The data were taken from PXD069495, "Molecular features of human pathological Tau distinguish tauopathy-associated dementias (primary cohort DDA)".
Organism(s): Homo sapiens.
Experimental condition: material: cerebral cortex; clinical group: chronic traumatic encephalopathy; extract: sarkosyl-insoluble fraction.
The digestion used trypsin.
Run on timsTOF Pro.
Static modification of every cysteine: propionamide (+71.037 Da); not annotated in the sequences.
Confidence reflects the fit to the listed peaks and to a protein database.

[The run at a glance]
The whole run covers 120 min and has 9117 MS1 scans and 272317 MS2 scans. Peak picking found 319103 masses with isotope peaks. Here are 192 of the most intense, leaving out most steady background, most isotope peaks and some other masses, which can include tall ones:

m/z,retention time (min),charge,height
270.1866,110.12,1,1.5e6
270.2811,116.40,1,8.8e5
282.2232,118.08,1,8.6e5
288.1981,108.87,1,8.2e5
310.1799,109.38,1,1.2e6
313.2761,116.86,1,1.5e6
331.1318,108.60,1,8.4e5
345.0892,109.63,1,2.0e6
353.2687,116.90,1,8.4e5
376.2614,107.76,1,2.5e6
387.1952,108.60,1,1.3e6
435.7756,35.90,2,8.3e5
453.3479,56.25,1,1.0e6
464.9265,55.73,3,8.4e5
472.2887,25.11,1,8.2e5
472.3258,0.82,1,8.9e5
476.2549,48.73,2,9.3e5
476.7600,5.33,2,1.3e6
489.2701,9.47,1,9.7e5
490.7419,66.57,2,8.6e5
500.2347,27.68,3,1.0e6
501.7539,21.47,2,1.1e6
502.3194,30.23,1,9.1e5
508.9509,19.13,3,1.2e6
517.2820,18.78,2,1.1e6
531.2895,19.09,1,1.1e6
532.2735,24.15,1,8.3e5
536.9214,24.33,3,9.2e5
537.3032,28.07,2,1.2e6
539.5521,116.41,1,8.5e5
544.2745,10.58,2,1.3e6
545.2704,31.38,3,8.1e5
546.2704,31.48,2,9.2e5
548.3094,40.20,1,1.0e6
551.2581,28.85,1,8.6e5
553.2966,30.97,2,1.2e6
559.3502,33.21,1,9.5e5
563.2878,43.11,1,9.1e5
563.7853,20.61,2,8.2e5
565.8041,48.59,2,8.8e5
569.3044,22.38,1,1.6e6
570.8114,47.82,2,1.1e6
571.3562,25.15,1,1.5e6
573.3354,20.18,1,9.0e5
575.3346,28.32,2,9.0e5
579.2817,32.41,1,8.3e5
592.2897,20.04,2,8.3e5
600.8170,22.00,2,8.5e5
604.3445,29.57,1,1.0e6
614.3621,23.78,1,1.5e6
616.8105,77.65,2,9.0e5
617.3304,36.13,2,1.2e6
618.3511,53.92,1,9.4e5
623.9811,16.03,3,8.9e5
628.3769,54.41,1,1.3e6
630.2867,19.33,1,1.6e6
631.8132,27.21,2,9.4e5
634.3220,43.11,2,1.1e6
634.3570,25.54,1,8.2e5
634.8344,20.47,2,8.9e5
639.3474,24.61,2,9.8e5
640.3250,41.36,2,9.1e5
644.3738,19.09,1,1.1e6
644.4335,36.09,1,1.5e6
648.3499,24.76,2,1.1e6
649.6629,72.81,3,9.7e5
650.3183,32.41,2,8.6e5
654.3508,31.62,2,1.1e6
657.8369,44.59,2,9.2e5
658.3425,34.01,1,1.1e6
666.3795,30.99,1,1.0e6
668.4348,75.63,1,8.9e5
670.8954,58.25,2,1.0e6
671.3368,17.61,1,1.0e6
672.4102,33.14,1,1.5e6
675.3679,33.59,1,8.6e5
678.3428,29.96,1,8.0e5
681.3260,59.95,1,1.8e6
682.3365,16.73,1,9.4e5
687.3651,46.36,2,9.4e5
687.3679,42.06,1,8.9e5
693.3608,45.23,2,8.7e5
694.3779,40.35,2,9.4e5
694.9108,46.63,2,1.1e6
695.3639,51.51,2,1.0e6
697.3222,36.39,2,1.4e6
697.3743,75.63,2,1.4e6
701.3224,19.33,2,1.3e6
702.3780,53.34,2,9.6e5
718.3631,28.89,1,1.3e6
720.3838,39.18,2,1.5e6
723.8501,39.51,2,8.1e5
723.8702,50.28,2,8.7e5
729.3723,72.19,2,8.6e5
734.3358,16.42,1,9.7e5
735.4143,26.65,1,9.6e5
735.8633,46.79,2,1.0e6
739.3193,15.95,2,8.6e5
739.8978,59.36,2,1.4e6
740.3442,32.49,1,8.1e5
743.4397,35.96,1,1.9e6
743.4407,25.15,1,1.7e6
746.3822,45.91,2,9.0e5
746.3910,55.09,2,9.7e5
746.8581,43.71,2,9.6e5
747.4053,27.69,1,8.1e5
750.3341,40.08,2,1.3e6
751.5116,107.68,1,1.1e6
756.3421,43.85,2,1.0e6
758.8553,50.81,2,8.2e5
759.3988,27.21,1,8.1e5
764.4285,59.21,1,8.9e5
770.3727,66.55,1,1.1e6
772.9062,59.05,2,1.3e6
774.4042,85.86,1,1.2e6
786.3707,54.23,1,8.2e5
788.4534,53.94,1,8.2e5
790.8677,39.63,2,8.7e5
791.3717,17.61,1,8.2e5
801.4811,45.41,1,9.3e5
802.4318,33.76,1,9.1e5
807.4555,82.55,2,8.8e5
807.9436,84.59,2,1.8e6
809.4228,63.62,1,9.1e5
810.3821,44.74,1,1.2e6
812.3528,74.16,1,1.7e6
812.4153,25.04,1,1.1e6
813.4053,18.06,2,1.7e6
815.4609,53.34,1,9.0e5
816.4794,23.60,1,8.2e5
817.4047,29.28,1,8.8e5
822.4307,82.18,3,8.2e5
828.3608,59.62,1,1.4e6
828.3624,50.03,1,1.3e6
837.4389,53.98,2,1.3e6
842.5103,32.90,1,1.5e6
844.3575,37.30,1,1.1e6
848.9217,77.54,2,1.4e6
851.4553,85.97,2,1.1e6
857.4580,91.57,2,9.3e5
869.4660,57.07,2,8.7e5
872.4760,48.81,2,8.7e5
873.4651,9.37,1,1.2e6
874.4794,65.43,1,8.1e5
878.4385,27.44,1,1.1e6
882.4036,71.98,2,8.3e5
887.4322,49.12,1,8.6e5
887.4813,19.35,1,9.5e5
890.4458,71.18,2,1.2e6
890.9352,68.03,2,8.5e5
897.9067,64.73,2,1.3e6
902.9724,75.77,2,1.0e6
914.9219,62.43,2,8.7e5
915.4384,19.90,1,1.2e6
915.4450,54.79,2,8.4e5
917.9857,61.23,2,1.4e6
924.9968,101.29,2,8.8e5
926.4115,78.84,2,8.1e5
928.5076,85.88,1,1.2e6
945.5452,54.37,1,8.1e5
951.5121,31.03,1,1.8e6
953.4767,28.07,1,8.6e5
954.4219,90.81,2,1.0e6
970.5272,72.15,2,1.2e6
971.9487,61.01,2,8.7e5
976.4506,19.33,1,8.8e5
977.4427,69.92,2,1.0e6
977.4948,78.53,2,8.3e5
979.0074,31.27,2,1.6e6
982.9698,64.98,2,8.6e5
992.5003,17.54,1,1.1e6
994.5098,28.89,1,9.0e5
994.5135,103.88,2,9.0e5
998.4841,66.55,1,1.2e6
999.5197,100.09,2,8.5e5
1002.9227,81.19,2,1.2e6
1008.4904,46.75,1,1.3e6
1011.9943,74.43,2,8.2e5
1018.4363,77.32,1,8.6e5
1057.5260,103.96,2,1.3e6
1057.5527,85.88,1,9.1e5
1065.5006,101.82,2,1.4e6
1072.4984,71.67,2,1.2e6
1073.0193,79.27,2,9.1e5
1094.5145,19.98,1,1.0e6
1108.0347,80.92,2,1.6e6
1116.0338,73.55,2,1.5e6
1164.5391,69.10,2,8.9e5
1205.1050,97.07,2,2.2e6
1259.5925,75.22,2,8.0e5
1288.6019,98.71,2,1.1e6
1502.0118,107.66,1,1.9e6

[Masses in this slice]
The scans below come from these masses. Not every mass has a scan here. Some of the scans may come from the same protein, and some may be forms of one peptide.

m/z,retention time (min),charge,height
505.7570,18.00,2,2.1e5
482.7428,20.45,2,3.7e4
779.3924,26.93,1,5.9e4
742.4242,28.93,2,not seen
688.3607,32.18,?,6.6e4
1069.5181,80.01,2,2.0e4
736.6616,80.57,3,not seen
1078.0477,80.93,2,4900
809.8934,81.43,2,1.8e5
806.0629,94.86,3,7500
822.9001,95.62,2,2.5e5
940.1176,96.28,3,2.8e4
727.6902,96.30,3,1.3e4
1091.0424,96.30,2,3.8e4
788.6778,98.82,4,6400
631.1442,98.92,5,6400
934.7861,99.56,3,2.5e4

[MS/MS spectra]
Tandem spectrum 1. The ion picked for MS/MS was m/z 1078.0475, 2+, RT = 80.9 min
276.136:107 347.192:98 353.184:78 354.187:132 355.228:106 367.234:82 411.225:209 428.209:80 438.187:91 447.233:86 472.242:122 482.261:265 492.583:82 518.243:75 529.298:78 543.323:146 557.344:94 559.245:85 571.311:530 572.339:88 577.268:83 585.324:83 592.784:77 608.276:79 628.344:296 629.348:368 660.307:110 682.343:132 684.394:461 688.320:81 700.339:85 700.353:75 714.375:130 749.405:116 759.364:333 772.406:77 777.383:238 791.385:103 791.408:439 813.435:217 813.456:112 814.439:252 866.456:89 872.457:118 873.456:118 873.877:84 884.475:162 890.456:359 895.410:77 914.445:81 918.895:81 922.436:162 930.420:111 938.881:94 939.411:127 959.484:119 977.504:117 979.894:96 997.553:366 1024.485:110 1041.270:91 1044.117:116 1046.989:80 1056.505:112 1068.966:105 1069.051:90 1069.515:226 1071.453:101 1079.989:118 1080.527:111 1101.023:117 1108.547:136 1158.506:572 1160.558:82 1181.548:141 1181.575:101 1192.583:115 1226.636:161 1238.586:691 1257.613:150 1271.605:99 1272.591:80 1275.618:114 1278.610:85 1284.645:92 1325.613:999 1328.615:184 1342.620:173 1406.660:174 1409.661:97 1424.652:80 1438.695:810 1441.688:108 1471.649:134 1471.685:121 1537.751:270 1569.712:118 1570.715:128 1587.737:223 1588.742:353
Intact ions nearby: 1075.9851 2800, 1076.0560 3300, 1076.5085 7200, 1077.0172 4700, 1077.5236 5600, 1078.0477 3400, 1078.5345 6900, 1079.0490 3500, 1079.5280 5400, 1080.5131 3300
Match: VTEQLIEAINNGDFEAYTK
P(correct): 0.90
Source protein: Calcium/calmodulin-dependent protein kinase type II subunit delta (CAMK2D, Q13557)
Identified fragments: 411.23: y3, 472.24: int. TEQL, 482.26: y4, 571.31: b5, 684.39: b6, 813.44: b7, 866.46: b8-H2O, 884.48: b8, 930.42: y8, 997.55: b9, 1069.52: prec-NH3 2+, 1158.51: y10, 1271.61: y11, 1325.61: y12-NH3, 1342.62: y12, 1471.69: y13

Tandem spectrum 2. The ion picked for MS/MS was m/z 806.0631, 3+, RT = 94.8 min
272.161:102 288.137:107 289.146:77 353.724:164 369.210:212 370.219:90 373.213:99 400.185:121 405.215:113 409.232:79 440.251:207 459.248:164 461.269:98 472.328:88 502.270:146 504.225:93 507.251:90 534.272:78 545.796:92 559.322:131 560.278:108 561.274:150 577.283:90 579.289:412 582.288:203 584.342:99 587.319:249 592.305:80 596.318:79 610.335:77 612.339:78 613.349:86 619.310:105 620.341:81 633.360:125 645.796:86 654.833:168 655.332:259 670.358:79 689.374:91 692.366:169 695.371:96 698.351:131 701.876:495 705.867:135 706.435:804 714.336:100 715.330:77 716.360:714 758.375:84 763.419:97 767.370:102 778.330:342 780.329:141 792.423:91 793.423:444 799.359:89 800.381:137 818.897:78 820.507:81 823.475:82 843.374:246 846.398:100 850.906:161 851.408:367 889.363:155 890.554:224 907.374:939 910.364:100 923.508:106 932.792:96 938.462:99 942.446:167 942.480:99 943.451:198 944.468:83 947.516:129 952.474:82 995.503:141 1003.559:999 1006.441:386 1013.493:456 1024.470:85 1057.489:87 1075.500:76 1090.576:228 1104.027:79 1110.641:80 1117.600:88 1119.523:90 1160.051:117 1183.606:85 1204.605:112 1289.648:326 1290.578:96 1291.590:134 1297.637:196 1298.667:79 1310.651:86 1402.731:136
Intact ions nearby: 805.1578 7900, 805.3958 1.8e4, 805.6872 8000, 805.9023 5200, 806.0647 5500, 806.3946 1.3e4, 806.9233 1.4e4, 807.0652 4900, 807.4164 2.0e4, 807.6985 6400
Match: PGLTAFEPEALGNLVEGM(ox)DFHR
P(correct): 0.99
Source protein: Calcium/calmodulin-dependent protein kinase type II subunit delta (CAMK2D, Q13557)
Identified fragments: 272.16: int. GLT, 369.21: b4, 440.25: b5, 459.25: y3, 559.32: a6, 582.29: int. PEALGN, 587.32: b6, 645.80: y11 2+, 698.35: b7-H2O, 716.36: b7, 778.33: y6, 800.38: prec-NH3 3+, 843.37: y7-CH4SO, 850.91: y15 2+, 889.36: y7-H2O, 907.37: y7, 942.45: b9, 943.45: b9 isotope, 1006.44: y8, 1013.49: b10, 1024.47: y18 2+, 1119.52: y9, 1160.05: y21 2+, 1183.61: b12, 1290.58: y11, 1291.59: y11 isotope, 1297.64: b13

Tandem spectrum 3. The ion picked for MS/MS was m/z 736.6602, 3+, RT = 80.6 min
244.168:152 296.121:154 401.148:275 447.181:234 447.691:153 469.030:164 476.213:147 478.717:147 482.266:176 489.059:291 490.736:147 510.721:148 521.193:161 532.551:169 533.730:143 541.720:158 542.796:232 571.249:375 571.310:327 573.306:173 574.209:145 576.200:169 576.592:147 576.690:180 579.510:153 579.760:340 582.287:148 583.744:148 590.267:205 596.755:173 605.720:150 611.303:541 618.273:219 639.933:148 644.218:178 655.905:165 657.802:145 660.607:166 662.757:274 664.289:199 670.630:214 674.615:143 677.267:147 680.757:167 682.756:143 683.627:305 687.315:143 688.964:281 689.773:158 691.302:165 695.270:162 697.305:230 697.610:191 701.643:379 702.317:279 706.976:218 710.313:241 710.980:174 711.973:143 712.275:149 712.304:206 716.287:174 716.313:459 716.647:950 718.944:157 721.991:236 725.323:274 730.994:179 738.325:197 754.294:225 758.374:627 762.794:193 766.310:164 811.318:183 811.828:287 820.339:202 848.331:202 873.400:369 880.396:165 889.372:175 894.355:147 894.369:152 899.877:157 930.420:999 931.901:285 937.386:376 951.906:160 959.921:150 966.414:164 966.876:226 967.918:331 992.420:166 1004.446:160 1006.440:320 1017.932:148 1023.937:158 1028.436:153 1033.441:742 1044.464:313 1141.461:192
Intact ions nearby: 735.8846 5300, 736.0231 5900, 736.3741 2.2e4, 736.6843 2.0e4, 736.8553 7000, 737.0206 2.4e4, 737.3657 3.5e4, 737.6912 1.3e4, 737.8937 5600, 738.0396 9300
Against scan 1, the neutral mass is about 52.88 Da heavier. Shared peaks include scan 1's b5, y4 and y8.
Match: VTEQLIEAINNGDFEAYTK + an iron(III) ion in place of three protons (+52.911 Da) (site open)
P(correct): 0.90
Source protein: Calcium/calmodulin-dependent protein kinase type II subunit delta (CAMK2D, Q13557)
Identified fragments: 482.27: y4, 571.25: y10-NH3 2+, 571.31: b5, 579.76: y10 2+, 611.30: y5, 730.99: prec-NH3 3+, 758.37: y6, 762.79: y13 2+, 848.33: b7-H2O, 873.40: y7, 930.42: y8, 937.39: b8, 1033.44: b9-NH3, 1044.46: y9

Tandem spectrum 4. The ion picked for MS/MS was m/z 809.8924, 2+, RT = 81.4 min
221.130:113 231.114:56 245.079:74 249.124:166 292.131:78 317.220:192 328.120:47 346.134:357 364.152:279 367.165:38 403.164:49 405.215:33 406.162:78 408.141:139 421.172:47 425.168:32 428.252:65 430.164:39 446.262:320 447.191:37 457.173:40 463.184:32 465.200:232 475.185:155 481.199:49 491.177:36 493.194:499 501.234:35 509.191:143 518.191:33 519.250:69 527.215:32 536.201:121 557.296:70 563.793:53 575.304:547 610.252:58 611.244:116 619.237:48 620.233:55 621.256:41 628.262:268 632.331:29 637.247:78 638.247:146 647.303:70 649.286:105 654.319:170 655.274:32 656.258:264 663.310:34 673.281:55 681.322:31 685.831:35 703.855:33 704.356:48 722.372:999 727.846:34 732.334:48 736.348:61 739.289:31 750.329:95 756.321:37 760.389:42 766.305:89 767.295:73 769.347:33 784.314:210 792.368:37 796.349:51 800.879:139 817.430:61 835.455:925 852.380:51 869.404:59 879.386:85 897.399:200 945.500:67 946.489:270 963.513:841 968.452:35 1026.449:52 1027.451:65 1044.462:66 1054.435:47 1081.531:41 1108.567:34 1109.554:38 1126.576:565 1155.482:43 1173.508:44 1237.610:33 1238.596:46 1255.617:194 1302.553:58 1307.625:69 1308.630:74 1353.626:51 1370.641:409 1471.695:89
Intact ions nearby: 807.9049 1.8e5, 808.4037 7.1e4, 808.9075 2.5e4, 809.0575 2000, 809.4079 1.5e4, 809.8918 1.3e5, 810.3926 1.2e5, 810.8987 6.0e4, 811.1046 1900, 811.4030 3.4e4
Match: FTDEYQLFEELGK
P(correct): 0.99
Source protein: Calcium/calmodulin-dependent protein kinase type II subunit delta (CAMK2D, Q13557)
Identified fragments: 221.13: a2, 231.11: b2-H2O, 245.08: int. DE, 249.12: b2, 292.13: int. YQ, 317.22: y3, 364.15: b3, 403.16: int. EYQ-H2O, 405.22: int. YQL, 406.16: int. FEE, 408.14: int. DEY, 421.17: int. EYQ, 428.25: y4-H2O, 446.26: y4, 465.20: a4, 475.19: b4-H2O, 493.19: b4, 509.19: int. TDEY, 536.20: int. DEYQ, 557.30: y5-H2O, 563.79: y9 2+, 575.30: y5, 628.26: a5, 638.25: b5-H2O, 656.26: b5, 685.83: y11 2+, 704.36: y6-H2O, 722.37: y6, 727.85: y12-NH3 2+, 736.35: y12 2+, 756.32: a6, 766.31: b6-H2O, 767.30: b6-NH3, 784.31: b6, 800.88: prec-H2O 2+, 835.46: y7, 869.40: a7, 879.39: b7-H2O, 897.40: b7, 945.50: y8-H2O, 946.49: y8-NH3, 963.51: y8, 1026.45: b8-H2O, 1027.45: b8-NH3, 1044.46: b8, 1108.57: y9-H2O, 1109.55: y9-NH3, 1126.58: y9, 1173.51: b9, 1237.61: y10-H2O, 1238.60: y10-NH3, 1255.62: y10, 1302.55: b10, 1353.63: y11-NH3, 1370.64: y11, 1471.70: y12

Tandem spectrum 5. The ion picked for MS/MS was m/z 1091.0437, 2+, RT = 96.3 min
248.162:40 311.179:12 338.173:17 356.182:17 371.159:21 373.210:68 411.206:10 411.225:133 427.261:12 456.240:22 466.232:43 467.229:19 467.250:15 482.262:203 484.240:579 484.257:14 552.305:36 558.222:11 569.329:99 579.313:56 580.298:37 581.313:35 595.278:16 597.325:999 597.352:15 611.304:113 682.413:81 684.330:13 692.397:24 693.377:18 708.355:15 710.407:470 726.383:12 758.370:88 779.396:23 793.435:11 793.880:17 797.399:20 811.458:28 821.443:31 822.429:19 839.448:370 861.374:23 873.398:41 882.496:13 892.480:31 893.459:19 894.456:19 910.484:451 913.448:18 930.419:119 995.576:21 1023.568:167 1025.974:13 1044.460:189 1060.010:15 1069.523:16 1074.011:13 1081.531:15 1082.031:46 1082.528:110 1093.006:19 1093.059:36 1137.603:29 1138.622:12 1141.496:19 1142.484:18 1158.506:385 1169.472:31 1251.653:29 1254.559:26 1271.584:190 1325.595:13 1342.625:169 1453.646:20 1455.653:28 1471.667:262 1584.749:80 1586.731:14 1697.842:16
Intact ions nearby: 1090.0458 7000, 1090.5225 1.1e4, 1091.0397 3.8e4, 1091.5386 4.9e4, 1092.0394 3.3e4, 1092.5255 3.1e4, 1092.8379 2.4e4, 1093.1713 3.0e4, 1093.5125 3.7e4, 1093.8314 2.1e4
Against scan 1, the neutral mass is about 25.99 Da heavier. Recurring here: that scan's y3, y4, y8, y10, y11, y12 and y13. Shifted by that mass: that scan's b8 to 910.48, b9 to 1023.57.
Match: (+26)-VTEQLIEAINNGDFEAYTK
P(correct): 0.80
Competing matches: something else (confidence 0.20)
Source protein: Calcium/calmodulin-dependent protein kinase type II subunit delta (CAMK2D, Q13557), if the peptide is right
Identified fragments: 248.16: y2, 338.17: b3-H2O, 356.18: b3, 411.23: y3, 466.23: b4-H2O, 482.26: y4, 484.24: b4, 569.33: a5, 579.31: b5-H2O, 580.30: b5-NH3, 597.33: b5, 611.30: y5, 682.41: a6, 692.40: b6-H2O, 693.38: b6-NH3, 710.41: b6, 758.37: y6, 811.46: a7, 821.44: b7-H2O, 822.43: b7-NH3, 839.45: b7, 873.40: y7, 882.50: a8, 892.48: b8-H2O, 893.46: b8-NH3, 894.46: b8-NH3 isotope, 910.48: b8, 913.45: y16 2+, 930.42: y8, 995.58: a9, 1023.57: b9, 1044.46: y9, 1082.03: prec-H2O 2+, 1082.53: prec-NH3 2+, 1137.60: b10, 1158.51: y10, 1251.65: b11, 1254.56: y11-NH3, 1271.58: y11, 1325.60: y12-NH3, 1342.63: y12, 1453.65: y13-H2O, 1471.67: y13, 1584.75: y14, 1697.84: y15

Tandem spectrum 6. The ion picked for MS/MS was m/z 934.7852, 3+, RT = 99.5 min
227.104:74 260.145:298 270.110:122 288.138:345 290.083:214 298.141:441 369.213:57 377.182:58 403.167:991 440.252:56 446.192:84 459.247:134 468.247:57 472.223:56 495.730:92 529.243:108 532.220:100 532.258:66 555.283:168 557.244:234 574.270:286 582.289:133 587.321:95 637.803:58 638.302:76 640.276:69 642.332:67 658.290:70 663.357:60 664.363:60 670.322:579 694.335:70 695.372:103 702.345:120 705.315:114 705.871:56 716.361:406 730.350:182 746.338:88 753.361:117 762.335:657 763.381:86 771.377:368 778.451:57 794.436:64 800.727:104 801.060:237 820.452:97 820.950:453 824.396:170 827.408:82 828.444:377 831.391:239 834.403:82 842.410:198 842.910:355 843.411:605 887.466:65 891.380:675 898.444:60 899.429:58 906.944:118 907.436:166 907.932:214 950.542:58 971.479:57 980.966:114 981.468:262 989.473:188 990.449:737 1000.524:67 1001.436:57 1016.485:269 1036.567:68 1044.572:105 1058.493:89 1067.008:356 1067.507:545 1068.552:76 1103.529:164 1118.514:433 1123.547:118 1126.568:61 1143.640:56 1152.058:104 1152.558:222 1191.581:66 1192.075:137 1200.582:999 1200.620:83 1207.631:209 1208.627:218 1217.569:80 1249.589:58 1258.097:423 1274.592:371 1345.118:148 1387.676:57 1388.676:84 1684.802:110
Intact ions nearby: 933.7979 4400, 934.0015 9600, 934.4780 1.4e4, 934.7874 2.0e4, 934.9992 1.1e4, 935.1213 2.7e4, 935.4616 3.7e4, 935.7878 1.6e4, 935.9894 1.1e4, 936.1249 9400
Match: ICDPGLTAFEPEALGNLVEGMDFHR
P(correct): 0.99
Source protein: Calcium/calmodulin-dependent protein kinase type II subunit delta (CAMK2D, Q13557)
Identified fragments: 227.10: int. EP, 260.15: a2, 270.11: int. DPG, 288.14: b2, 298.14: int. PEA, 369.21: int. PGLT, 403.17: b3, 440.25: int. PGLTA, 446.19: y7 2+, 459.25: y3, 468.25: int. PEALG, 495.73: y8 2+, 529.24: a5, 557.24: b5, 574.27: y4, 582.29: int. PEALGN, 587.32: int. PGLTAF, 637.80: y11 2+, 638.30: y11 2+ isotope, 642.33: a6, 670.32: b6, 694.34: y12 2+, 705.32: y5, 753.36: b7-H2O, 762.34: y6, 771.38: b7, 800.73: y22 3+, 801.06: y22 3+ isotope, 824.40: b8-H2O, 834.40: y15-NH3 2+, 842.41: b8, 842.91: y15 2+, 843.41: y15 2+ isotope, 891.38: y7, 907.44: y16 2+, 907.93: y16 2+ isotope, 971.48: b9-H2O, 980.97: y17 2+, 981.47: y17 2+ isotope, 989.47: b9, 990.45: y8, 1016.49: y18 2+, 1058.49: y19-NH3 2+, 1067.01: y19 2+, 1067.51: y19 2+ isotope, 1103.53: y9, 1118.51: b10, 1123.55: y20 2+, 1152.06: y21 2+, 1152.56: y21 2+ isotope, 1191.58: y22-H2O 2+, 1192.08: y22-NH3 2+, 1200.58: y22 2+, 1217.57: y10, 1249.59: y23-NH3 2+, 1258.10: y23 2+, 1274.59: y11, 1345.12: y24 2+, 1387.68: y12, 1388.68: y12 isotope, 1684.80: y15

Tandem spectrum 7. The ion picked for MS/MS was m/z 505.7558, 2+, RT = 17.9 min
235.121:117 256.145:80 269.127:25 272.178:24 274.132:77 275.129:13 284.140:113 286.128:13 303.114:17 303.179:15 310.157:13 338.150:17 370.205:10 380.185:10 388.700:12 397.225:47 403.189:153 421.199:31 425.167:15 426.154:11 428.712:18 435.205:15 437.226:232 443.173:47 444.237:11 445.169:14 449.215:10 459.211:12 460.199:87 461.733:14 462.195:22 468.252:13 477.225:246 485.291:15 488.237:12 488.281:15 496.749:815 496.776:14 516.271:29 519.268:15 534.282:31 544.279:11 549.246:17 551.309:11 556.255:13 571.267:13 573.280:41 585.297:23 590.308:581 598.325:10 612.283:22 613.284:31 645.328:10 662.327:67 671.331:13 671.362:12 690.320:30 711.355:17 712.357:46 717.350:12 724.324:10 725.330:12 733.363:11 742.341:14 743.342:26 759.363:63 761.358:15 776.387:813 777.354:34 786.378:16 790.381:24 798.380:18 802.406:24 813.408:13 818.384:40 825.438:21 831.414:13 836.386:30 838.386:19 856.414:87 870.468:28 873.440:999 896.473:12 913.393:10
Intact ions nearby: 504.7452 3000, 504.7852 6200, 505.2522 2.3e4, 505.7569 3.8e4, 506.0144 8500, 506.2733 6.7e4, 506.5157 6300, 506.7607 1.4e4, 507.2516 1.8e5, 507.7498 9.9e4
Match: HPWICQR
P(correct): 0.99
Source protein: Calcium/calmodulin-dependent protein kinase type II subunit delta (CAMK2D, Q13557)
Identified fragments: 235.12: b2, 256.15: int. PW-CO, 284.14: int. PW, 303.11: int. CQ, 303.18: y2, 380.19: y5-NH3 2+, 388.70: y5 2+, 397.23: int. PWI, 403.19: b3-H2O, 421.20: b3, 428.71: y6-NH3 2+, 437.23: y6 2+, 459.21: y3-H2O, 460.20: y3-NH3, 477.23: y3, 496.75: prec-H2O 2+, 516.27: b4-H2O, 534.28: b4, 571.27: int. PWIC, 573.28: y4-NH3, 590.31: y4, 690.32: b5-H2O, 759.36: y5-NH3, 776.39: y5, 818.38: b6-H2O, 836.39: b6, 856.41: y6-NH3, 873.44: y6

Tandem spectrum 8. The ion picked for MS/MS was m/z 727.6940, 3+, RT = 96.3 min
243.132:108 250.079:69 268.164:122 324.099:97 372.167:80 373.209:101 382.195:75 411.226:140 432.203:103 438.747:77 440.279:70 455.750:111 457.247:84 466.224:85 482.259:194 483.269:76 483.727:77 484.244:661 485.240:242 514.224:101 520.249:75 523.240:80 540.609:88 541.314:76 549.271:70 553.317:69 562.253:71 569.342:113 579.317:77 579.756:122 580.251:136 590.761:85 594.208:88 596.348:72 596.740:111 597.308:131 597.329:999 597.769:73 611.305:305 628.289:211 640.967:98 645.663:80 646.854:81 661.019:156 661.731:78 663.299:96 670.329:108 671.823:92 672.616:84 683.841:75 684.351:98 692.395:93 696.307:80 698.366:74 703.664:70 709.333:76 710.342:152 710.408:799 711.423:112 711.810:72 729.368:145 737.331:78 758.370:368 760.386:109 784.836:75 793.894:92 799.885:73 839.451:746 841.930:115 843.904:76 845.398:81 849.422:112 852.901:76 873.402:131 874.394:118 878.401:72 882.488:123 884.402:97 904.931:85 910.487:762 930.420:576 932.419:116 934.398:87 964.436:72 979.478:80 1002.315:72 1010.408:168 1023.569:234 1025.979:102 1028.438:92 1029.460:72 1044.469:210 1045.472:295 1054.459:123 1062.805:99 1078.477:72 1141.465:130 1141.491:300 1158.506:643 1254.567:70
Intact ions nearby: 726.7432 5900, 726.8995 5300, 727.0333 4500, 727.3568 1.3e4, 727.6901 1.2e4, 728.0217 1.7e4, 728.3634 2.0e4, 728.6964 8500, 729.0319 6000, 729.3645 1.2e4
Against scan 1, the neutral mass is about 25.98 Da heavier. The peaks in common include scan 1's y3, y4, y8 and y10.
Match: (+26)-VTEQLIEAINNGDFEAYTK
P(correct): 0.75
Competing matches: something else (confidence 0.25)
Source protein: Calcium/calmodulin-dependent protein kinase type II subunit delta (CAMK2D, Q13557), if the peptide is right
Identified fragments: 243.13: int. IE, 411.23: y3, 466.22: b4-H2O, 482.26: y4, 484.24: b4, 514.22: y9-NH3 2+, 579.32: b5-H2O, 579.76: y10 2+, 597.33: b5, 611.31: y5, 663.30: y12-NH3 2+, 671.82: y12 2+, 692.40: b6-H2O, 710.41: b6, 758.37: y6, 839.45: b7, 849.42: y15 2+, 873.40: y7, 882.49: a8, 904.93: y16-NH3 2+, 910.49: b8, 930.42: y8, 1023.57: b9, 1044.47: y9, 1141.49: y10-NH3, 1158.51: y10, 1254.57: y11-NH3

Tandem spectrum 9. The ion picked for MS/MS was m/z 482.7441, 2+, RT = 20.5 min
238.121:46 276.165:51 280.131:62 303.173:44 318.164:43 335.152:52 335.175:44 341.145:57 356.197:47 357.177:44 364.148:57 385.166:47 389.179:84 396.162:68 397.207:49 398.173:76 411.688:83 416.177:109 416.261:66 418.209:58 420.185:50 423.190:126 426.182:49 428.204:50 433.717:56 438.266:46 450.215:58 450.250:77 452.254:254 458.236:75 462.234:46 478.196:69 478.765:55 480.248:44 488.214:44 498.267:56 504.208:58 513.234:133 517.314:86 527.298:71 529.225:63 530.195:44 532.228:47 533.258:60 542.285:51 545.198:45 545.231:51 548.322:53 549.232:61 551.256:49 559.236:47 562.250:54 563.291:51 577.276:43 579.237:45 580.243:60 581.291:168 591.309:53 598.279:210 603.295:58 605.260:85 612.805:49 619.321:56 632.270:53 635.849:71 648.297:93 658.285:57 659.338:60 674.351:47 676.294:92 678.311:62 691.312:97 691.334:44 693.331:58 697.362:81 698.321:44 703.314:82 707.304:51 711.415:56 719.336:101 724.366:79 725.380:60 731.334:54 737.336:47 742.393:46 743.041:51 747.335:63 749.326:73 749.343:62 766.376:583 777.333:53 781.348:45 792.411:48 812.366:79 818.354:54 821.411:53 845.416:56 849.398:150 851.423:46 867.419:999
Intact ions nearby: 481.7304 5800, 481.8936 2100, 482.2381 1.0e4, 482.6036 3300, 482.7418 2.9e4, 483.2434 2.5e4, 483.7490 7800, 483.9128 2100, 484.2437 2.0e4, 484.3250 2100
Match: PTGQEYAAK
P(correct): 0.99
Source protein: Calcium/calmodulin-dependent protein kinase type II subunit delta (CAMK2D, Q13557)
Identified fragments: 238.12: b3-H2O, 364.15: int. EYA, 416.18: int. TGQE, 452.25: y4, 478.20: int. GQEY, 513.23: b5, 563.29: y5-H2O, 581.29: y5, 648.30: a6, 658.29: b6-H2O, 676.29: b6, 691.33: y6-H2O, 719.34: a7, 747.34: b7, 749.34: y7-NH3, 766.38: y7, 818.35: b8, 849.40: y8-H2O, 867.42: y8

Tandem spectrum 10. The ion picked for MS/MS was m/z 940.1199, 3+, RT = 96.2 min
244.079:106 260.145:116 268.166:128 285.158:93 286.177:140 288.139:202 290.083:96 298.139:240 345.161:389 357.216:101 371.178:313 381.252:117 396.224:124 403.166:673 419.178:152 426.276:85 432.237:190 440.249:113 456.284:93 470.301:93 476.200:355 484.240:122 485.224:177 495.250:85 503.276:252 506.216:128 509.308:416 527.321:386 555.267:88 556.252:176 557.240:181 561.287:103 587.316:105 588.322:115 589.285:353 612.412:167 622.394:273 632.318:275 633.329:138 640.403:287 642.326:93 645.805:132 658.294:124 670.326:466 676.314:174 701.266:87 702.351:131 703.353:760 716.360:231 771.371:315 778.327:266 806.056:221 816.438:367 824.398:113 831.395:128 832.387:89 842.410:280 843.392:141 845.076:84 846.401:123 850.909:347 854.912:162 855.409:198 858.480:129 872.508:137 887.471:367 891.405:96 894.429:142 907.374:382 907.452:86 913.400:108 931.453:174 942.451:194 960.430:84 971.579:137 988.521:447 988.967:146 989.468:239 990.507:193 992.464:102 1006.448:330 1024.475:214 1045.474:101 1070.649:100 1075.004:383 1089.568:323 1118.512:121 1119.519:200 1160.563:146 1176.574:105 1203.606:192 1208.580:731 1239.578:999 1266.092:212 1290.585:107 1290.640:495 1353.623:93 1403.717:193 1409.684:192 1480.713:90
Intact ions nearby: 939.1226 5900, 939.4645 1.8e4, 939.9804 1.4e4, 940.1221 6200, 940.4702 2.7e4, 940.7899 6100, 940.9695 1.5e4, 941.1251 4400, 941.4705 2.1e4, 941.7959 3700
Against scan 6, this peptide measures about 16.00 Da heavier. Recurring here: scan 6's b2, b3, b5, b6, b7, b8, b9 and b10. Shifted by that mass: scan 6's y6 to 778.33, y7 to 907.37, y8 to 1006.45, y9 to 1119.52, y11 to 1290.59.
Match: ICDPGLTAFEPEALGNLVEGM(ox)DFHR
P(correct): 0.99
Source protein: Calcium/calmodulin-dependent protein kinase type II subunit delta (CAMK2D, Q13557)
Identified fragments: 260.15: a2, 268.17: int. PGL, 285.16: int. LGN, 286.18: int. LTA, 288.14: b2, 298.14: int. PEA, 403.17: b3, 440.25: int. PGLTA, 556.25: y4-H2O, 557.24: b5, 587.32: int. PGLTAF, 642.33: a6, 645.81: y11 2+, 670.33: b6, 702.35: y12 2+, 771.37: b7, 778.33: y6, 806.06: y22 3+, 824.40: b8-H2O, 842.41: b8, 850.91: y15 2+, 907.37: y7, 988.97: y17 2+, 989.47: b9, 1006.45: y8, 1024.48: y18 2+, 1075.00: y19 2+, 1118.51: b10, 1119.52: y9, 1208.58: y22 2+, 1266.09: y23 2+, 1290.59: y11
Likely interfering peptide: AVCMLSNTTAIAEAWAR (2+, m/z 939.97): 345.16: b3, 432.24: y3, 476.20: b4, 503.28: y4, 589.29: b5, 632.32: y5, 676.31: b6, 703.35: y6, 816.44: y7, 887.47: y8, 891.41: b8, 988.52: y9, 1089.57: y10, 1176.57: b11, 1203.61: y11, 1290.64: y12

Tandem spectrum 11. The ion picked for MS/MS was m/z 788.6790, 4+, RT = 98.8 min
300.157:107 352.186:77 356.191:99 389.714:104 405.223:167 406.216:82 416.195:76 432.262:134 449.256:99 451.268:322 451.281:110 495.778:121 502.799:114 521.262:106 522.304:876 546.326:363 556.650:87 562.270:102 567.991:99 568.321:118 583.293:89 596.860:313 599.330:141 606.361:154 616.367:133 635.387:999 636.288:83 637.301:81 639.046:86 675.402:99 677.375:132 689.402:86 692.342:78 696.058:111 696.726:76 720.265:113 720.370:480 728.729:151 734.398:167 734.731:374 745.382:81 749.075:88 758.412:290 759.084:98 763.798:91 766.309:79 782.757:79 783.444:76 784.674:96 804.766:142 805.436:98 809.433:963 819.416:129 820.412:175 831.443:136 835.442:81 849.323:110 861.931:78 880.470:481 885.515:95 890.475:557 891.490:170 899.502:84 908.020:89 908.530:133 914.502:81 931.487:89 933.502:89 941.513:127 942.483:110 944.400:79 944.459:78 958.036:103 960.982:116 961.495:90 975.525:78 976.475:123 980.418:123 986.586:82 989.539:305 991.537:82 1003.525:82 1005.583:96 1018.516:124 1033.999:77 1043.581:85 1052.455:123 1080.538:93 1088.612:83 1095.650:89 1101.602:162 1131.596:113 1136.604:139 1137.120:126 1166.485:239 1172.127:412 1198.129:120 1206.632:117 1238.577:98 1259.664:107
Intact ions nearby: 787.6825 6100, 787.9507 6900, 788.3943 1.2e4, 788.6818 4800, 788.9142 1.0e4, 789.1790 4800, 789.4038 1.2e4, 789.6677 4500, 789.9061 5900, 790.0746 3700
Match: SNKPIHTIILNPHVHLVGDDAACIAYIR
P(correct): 0.99
Source protein: Calcium/calmodulin-dependent protein kinase type II subunit delta (CAMK2D, Q13557)
Identified fragments: 389.71: b7 2+, 405.22: y6 2+, 451.27: y3, 502.80: b9 2+, 522.30: y4, 567.99: b15 3+, 568.32: b15 3+ isotope, 616.37: b11 2+, 635.39: y5, 677.38: b6, 696.06: b19 3+, 734.40: b20 3+, 734.73: b20 3+ isotope, 809.43: y6, 880.47: y7, 891.49: b8, 899.50: b16-NH3 2+, 908.02: b16 2+, 941.51: y25 3+, 960.98: y17 2+, 986.59: b9-H2O, 1043.58: b19 2+, 1136.60: b21 2+, 1172.13: b22 2+, 1238.58: y11

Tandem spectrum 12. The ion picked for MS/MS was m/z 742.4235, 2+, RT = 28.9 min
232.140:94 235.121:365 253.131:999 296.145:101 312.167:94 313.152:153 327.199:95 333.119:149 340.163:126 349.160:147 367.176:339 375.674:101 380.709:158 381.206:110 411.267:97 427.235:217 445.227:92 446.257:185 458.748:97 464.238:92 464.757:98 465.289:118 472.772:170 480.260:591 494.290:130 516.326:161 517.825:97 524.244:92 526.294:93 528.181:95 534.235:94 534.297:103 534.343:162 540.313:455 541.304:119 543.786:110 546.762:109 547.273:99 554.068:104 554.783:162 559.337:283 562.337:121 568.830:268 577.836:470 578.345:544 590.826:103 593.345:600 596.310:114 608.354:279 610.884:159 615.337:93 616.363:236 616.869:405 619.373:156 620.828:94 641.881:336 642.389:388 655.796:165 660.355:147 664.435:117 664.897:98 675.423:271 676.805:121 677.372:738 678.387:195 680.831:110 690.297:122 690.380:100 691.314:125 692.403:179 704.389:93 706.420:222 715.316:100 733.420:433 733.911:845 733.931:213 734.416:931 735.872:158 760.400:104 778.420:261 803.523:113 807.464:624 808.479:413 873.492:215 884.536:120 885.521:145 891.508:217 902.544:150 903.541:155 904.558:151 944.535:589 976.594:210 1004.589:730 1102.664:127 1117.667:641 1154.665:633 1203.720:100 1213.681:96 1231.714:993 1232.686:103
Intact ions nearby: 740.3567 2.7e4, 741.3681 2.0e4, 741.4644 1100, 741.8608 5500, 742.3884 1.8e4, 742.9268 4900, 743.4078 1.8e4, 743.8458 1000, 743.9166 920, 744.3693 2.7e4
Compared with scan 11, this peptide measures about 1667.85 Da lighter. Shared peaks include scan 11's b6, b8 and b11 2+.
Match: SNKPIHTIILNPH
P(correct): 0.99
Source protein: Calcium/calmodulin-dependent protein kinase type II subunit delta (CAMK2D, Q13557)
Identified fragments: 235.12: y2-H2O, 253.13: y2, 312.17: b3-H2O, 313.15: b3-NH3, 349.16: y3-H2O, 367.18: y3, 380.71: b7-H2O 2+, 381.21: b7-NH3 2+, 427.24: b4, 446.26: b8 2+, 472.77: y8 2+, 480.26: y4, 494.29: b9-NH3 2+, 540.31: b5, 559.34: b10 2+, 562.34: int. PIHTI, 568.83: y10-H2O 2+, 577.84: y10 2+, 593.35: y5, 616.36: b11 2+, 641.88: y11 2+, 660.36: b6-NH3, 664.90: b12 2+, 675.42: int. PIHTII, 677.37: b6, 690.38: y12-NH3 2+, 706.42: y6, 733.42: prec-H2O 2+, 733.91: prec-NH3 2+, 734.42: prec-NH3 2+ isotope, 760.40: b7-H2O, 778.42: b7, 807.46: y7, 873.49: b8-H2O, 891.51: b8, 944.54: y8, 976.59: a9, 1004.59: b9, 1117.67: b10, 1154.67: y10, 1203.72: a11, 1213.68: b11-H2O, 1231.71: b11

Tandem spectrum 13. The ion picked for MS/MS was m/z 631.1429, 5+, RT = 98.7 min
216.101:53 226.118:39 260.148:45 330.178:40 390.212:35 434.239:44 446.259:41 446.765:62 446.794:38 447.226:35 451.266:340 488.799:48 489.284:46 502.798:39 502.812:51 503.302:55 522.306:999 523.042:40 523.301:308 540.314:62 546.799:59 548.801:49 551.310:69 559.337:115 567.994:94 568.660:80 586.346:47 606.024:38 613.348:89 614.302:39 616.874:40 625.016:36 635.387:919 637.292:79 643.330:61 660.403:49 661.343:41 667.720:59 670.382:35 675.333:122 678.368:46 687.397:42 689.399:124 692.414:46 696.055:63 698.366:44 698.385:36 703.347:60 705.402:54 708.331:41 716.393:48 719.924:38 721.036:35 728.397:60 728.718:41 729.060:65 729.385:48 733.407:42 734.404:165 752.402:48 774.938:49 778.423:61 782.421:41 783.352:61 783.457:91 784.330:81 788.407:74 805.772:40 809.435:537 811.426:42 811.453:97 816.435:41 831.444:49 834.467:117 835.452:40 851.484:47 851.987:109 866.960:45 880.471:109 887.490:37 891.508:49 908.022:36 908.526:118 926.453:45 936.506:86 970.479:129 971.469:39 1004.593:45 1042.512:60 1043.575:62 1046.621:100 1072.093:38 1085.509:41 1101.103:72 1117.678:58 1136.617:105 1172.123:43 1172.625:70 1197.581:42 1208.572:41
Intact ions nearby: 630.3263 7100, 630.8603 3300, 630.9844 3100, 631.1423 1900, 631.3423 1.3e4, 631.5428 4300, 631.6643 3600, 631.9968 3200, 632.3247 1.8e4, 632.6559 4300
The same neutral mass as scan 11, in a different charge state and at about the same time. Shared peaks include that scan's b20 3+, b21 2+, b22 2+, y3, y4, y5, y6 and y7.
Match: SNKPIHTIILNPHVHLVGDDAACIAYIR
P(correct): 0.99
Source protein: Calcium/calmodulin-dependent protein kinase type II subunit delta (CAMK2D, Q13557)
Identified fragments: 260.15: b7 3+, 330.18: b3, 434.24: y3-NH3, 446.26: b8 2+, 451.27: y3, 489.28: b13 3+, 502.80: b9 2+, 522.31: y4, 540.31: b5, 559.34: b10 2+, 567.99: b15 3+, 635.39: y5, 696.06: b19 3+, 733.41: b13 2+, 734.40: b20 3+, 778.42: b7, 809.44: y6, 851.48: b15 2+, 880.47: y7, 891.51: b8, 908.02: b16 2+, 1004.59: b9, 1043.58: b19 2+, 1101.10: b20 2+, 1117.68: b10, 1136.62: b21 2+, 1172.12: b22 2+, 1172.63: b22 2+ isotope

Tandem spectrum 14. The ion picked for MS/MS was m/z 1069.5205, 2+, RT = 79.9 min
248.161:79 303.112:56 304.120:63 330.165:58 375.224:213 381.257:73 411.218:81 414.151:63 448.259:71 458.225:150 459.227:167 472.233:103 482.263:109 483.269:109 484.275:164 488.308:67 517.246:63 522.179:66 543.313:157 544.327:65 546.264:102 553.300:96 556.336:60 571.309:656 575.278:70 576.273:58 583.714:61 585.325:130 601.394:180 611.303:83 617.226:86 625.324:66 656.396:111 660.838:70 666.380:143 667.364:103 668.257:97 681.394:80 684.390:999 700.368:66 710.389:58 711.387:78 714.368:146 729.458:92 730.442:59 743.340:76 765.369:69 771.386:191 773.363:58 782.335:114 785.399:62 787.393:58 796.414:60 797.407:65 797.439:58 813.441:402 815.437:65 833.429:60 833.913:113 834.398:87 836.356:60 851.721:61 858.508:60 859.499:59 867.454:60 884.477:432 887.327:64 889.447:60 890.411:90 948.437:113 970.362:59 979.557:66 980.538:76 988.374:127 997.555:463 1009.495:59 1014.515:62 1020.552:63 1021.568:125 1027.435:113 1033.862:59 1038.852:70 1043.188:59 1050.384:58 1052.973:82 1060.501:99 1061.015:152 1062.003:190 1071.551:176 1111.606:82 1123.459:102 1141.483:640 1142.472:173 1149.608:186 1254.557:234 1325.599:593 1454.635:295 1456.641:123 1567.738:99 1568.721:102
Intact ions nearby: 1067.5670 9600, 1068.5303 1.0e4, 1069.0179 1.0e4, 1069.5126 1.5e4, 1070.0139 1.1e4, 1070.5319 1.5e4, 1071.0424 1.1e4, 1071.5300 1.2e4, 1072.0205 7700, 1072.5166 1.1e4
Relative to scan 1, the neutral mass is about 17.05 Da lighter. Recurring here: that scan's b5, b6, b7, b8, b9, y3 and y4. Shifted by that mass: scan 1's y11 to 1254.56, y13 to 1454.64.
Match: VTEQLIEAINN(-nh3)GDFEAYTK
P(correct): 0.55
Competing matches: VTEQLIEAIN(-nh3)NGDFEAYTK (confidence 0.15); something else (confidence 0.30)
Source protein: Calcium/calmodulin-dependent protein kinase type II subunit delta (CAMK2D, Q13557), if the peptide is right
Identified fragments, assuming the first: 248.16: y2, 330.17: b3, 411.22: y3, 458.23: b4, 482.26: y4, 484.28: int. EQLI, 543.31: a5, 553.30: b5-H2O, 571.31: b5, 611.30: y5, 656.40: a6, 666.38: b6-H2O, 667.36: b6-NH3, 684.39: b6, 796.41: b7-NH3, 813.44: b7, 867.45: b8-NH3, 884.48: b8, 979.56: b9-H2O, 980.54: b9-NH3, 997.56: b9, 1027.44: y9, 1060.50: prec-H2O 2+, 1061.02: prec-NH3 2+, 1111.61: b10, 1123.46: y10-H2O, 1141.48: y10, 1254.56: y11, 1325.60: y12, 1454.64: y13, 1567.74: y14

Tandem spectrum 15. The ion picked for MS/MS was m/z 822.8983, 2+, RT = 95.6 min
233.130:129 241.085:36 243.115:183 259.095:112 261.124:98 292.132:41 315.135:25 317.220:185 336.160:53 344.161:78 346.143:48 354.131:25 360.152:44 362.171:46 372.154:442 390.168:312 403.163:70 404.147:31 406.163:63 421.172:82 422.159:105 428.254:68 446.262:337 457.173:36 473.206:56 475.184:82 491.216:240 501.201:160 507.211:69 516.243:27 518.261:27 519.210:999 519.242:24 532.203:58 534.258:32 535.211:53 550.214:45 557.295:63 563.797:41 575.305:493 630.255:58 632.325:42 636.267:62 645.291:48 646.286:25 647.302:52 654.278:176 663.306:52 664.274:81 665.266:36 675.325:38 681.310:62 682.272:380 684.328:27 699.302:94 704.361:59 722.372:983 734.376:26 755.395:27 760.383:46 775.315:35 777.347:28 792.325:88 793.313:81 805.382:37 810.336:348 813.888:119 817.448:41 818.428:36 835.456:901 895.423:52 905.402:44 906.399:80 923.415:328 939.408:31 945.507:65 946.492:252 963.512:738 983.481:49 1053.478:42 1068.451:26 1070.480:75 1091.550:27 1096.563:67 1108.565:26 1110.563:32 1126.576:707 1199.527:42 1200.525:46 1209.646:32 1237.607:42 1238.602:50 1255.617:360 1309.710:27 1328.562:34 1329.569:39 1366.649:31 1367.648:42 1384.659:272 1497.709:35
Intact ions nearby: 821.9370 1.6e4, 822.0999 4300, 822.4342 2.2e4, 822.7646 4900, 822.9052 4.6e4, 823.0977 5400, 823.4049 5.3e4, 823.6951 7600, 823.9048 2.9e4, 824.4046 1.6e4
Relative to scan 4, the neutral mass is about 26.01 Da heavier. Shared peaks include scan 4's y4, y5, y6, y7, y8, y9, y9 2+ and y10. Moved by the same mass: scan 4's b3 to 390.17, b4 to 519.21, b5 to 682.27, b6 to 810.34, b7 to 923.42.
Match: (+26)-FTDEYQLFEELGK
P(correct): 0.70
Competing matches: something else (confidence 0.30)
Source protein: Calcium/calmodulin-dependent protein kinase type II subunit delta (CAMK2D, Q13557), if the peptide is right
Identified fragments: 259.10: int. EE, 292.13: int. YQ, 317.22: y3, 362.17: a3, 372.15: b3-H2O, 390.17: b3, 403.16: int. EYQ-H2O, 406.16: int. FEE, 421.17: int. EYQ, 428.25: y4-H2O, 446.26: y4, 491.22: a4, 501.20: b4-H2O, 518.26: int. QLFE, 519.21: b4, 519.24: int. LFEE, 534.26: int. EYQL, 557.30: y5-H2O, 563.80: y9 2+, 575.31: y5, 654.28: a5, 682.27: b5, 704.36: y6-H2O, 722.37: y6, 792.33: b6-H2O, 793.31: b6-NH3, 810.34: b6, 813.89: prec-H2O 2+, 817.45: y7-H2O, 818.43: y7-NH3, 835.46: y7, 895.42: a7, 905.40: b7-H2O, 906.40: b7-NH3, 923.42: b7, 945.51: y8-H2O, 946.49: y8-NH3, 963.51: y8, 1070.48: b8, 1108.57: y9-H2O, 1126.58: y9, 1199.53: b9, 1200.53: b9 isotope, 1237.61: y10-H2O, 1238.60: y10-NH3, 1255.62: y10, 1328.56: b10, 1329.57: b10 isotope

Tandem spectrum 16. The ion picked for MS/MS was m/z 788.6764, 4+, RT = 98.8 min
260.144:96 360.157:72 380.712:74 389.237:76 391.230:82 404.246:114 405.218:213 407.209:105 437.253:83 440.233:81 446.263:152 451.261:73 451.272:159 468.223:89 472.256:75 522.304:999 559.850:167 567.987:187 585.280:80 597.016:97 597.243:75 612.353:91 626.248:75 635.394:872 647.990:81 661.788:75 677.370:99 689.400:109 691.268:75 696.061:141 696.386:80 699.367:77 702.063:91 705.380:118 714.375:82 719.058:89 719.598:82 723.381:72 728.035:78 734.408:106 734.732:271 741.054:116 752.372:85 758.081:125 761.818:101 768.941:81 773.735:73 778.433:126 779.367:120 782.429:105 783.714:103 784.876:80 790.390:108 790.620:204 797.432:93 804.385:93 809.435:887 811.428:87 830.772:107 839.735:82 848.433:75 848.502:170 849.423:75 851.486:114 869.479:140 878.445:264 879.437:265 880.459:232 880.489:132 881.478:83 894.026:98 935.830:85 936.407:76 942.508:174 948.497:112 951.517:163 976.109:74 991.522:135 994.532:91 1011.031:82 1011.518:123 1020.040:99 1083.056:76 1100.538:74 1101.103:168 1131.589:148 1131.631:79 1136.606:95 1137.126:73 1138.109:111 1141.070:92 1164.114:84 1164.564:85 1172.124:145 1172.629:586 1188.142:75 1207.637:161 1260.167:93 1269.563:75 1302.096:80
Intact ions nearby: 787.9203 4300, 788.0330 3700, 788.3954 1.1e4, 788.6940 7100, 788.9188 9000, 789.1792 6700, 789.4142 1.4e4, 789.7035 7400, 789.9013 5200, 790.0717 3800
The same neutral mass as scan 13, at another charge and at about the same time. Shared peaks include that scan's b20 3+, b21 2+, b22 2+, y3, y4, y5, y6 and y7.
Match: SNKPIHTIILNPHVHLVGDDAACIAYIR
P(correct): 0.90
Source protein: Calcium/calmodulin-dependent protein kinase type II subunit delta (CAMK2D, Q13557)
Identified fragments: 260.14: b7 3+, 380.71: b7-H2O 2+, 405.22: y6 2+, 437.25: b8-H2O 2+, 446.26: b8 2+, 451.26: y3, 522.30: y4, 567.99: b15 3+, 635.39: y5, 677.37: b6, 696.06: b19 3+, 734.41: b20 3+, 758.08: b21 3+, 778.43: b7, 809.44: y6, 851.49: b15 2+, 880.46: y7, 951.52: y8, 1101.10: b20 2+, 1136.61: b21 2+, 1172.12: b22 2+

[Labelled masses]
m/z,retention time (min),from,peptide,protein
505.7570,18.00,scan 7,HPWICQR,CAMK2D
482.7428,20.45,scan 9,PTGQEYAAK,CAMK2D
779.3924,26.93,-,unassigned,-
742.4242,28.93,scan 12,SNKPIHTIILNPH,CAMK2D
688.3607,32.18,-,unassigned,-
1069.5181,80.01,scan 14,VTEQLIEAINN(-nh3)GDFEAYTK (uncertain),"CAMK2D, if the peptide is right"
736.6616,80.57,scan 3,VTEQLIEAINNGDFEAYTK with an iron(III) ion in place of three protons (+52.911 Da); the site is not settled,CAMK2D
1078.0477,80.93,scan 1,VTEQLIEAINNGDFEAYTK,CAMK2D
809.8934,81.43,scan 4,FTDEYQLFEELGK,CAMK2D
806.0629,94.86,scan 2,PGLTAFEPEALGNLVEGM(ox)DFHR,CAMK2D
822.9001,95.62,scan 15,(+26)-FTDEYQLFEELGK (uncertain),"CAMK2D, if the peptide is right"
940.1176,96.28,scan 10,ICDPGLTAFEPEALGNLVEGM(ox)DFHR,CAMK2D
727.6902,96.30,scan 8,(+26)-VTEQLIEAINNGDFEAYTK (uncertain),"CAMK2D, if the peptide is right"
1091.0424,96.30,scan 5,(+26)-VTEQLIEAINNGDFEAYTK (uncertain),"CAMK2D, if the peptide is right"
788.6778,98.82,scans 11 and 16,SNKPIHTIILNPHVHLVGDDAACIAYIR,CAMK2D
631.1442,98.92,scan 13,SNKPIHTIILNPHVHLVGDDAACIAYIR,CAMK2D
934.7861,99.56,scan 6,ICDPGLTAFEPEALGNLVEGMDFHR,CAMK2D

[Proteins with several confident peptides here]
- Scans 1, 2, 3, 4, 6, 7, 9, 10, 11, 12, 13 and 16: 8 peptides of Calcium/calmodulin-dependent protein kinase type II subunit delta (CAMK2D, Q13557). These scans cover residues 10-22, 35-43, 269-275, 353-396 and 406-433 of its 499 residues. Scans 5, 8, 14 and 15 may belong here too.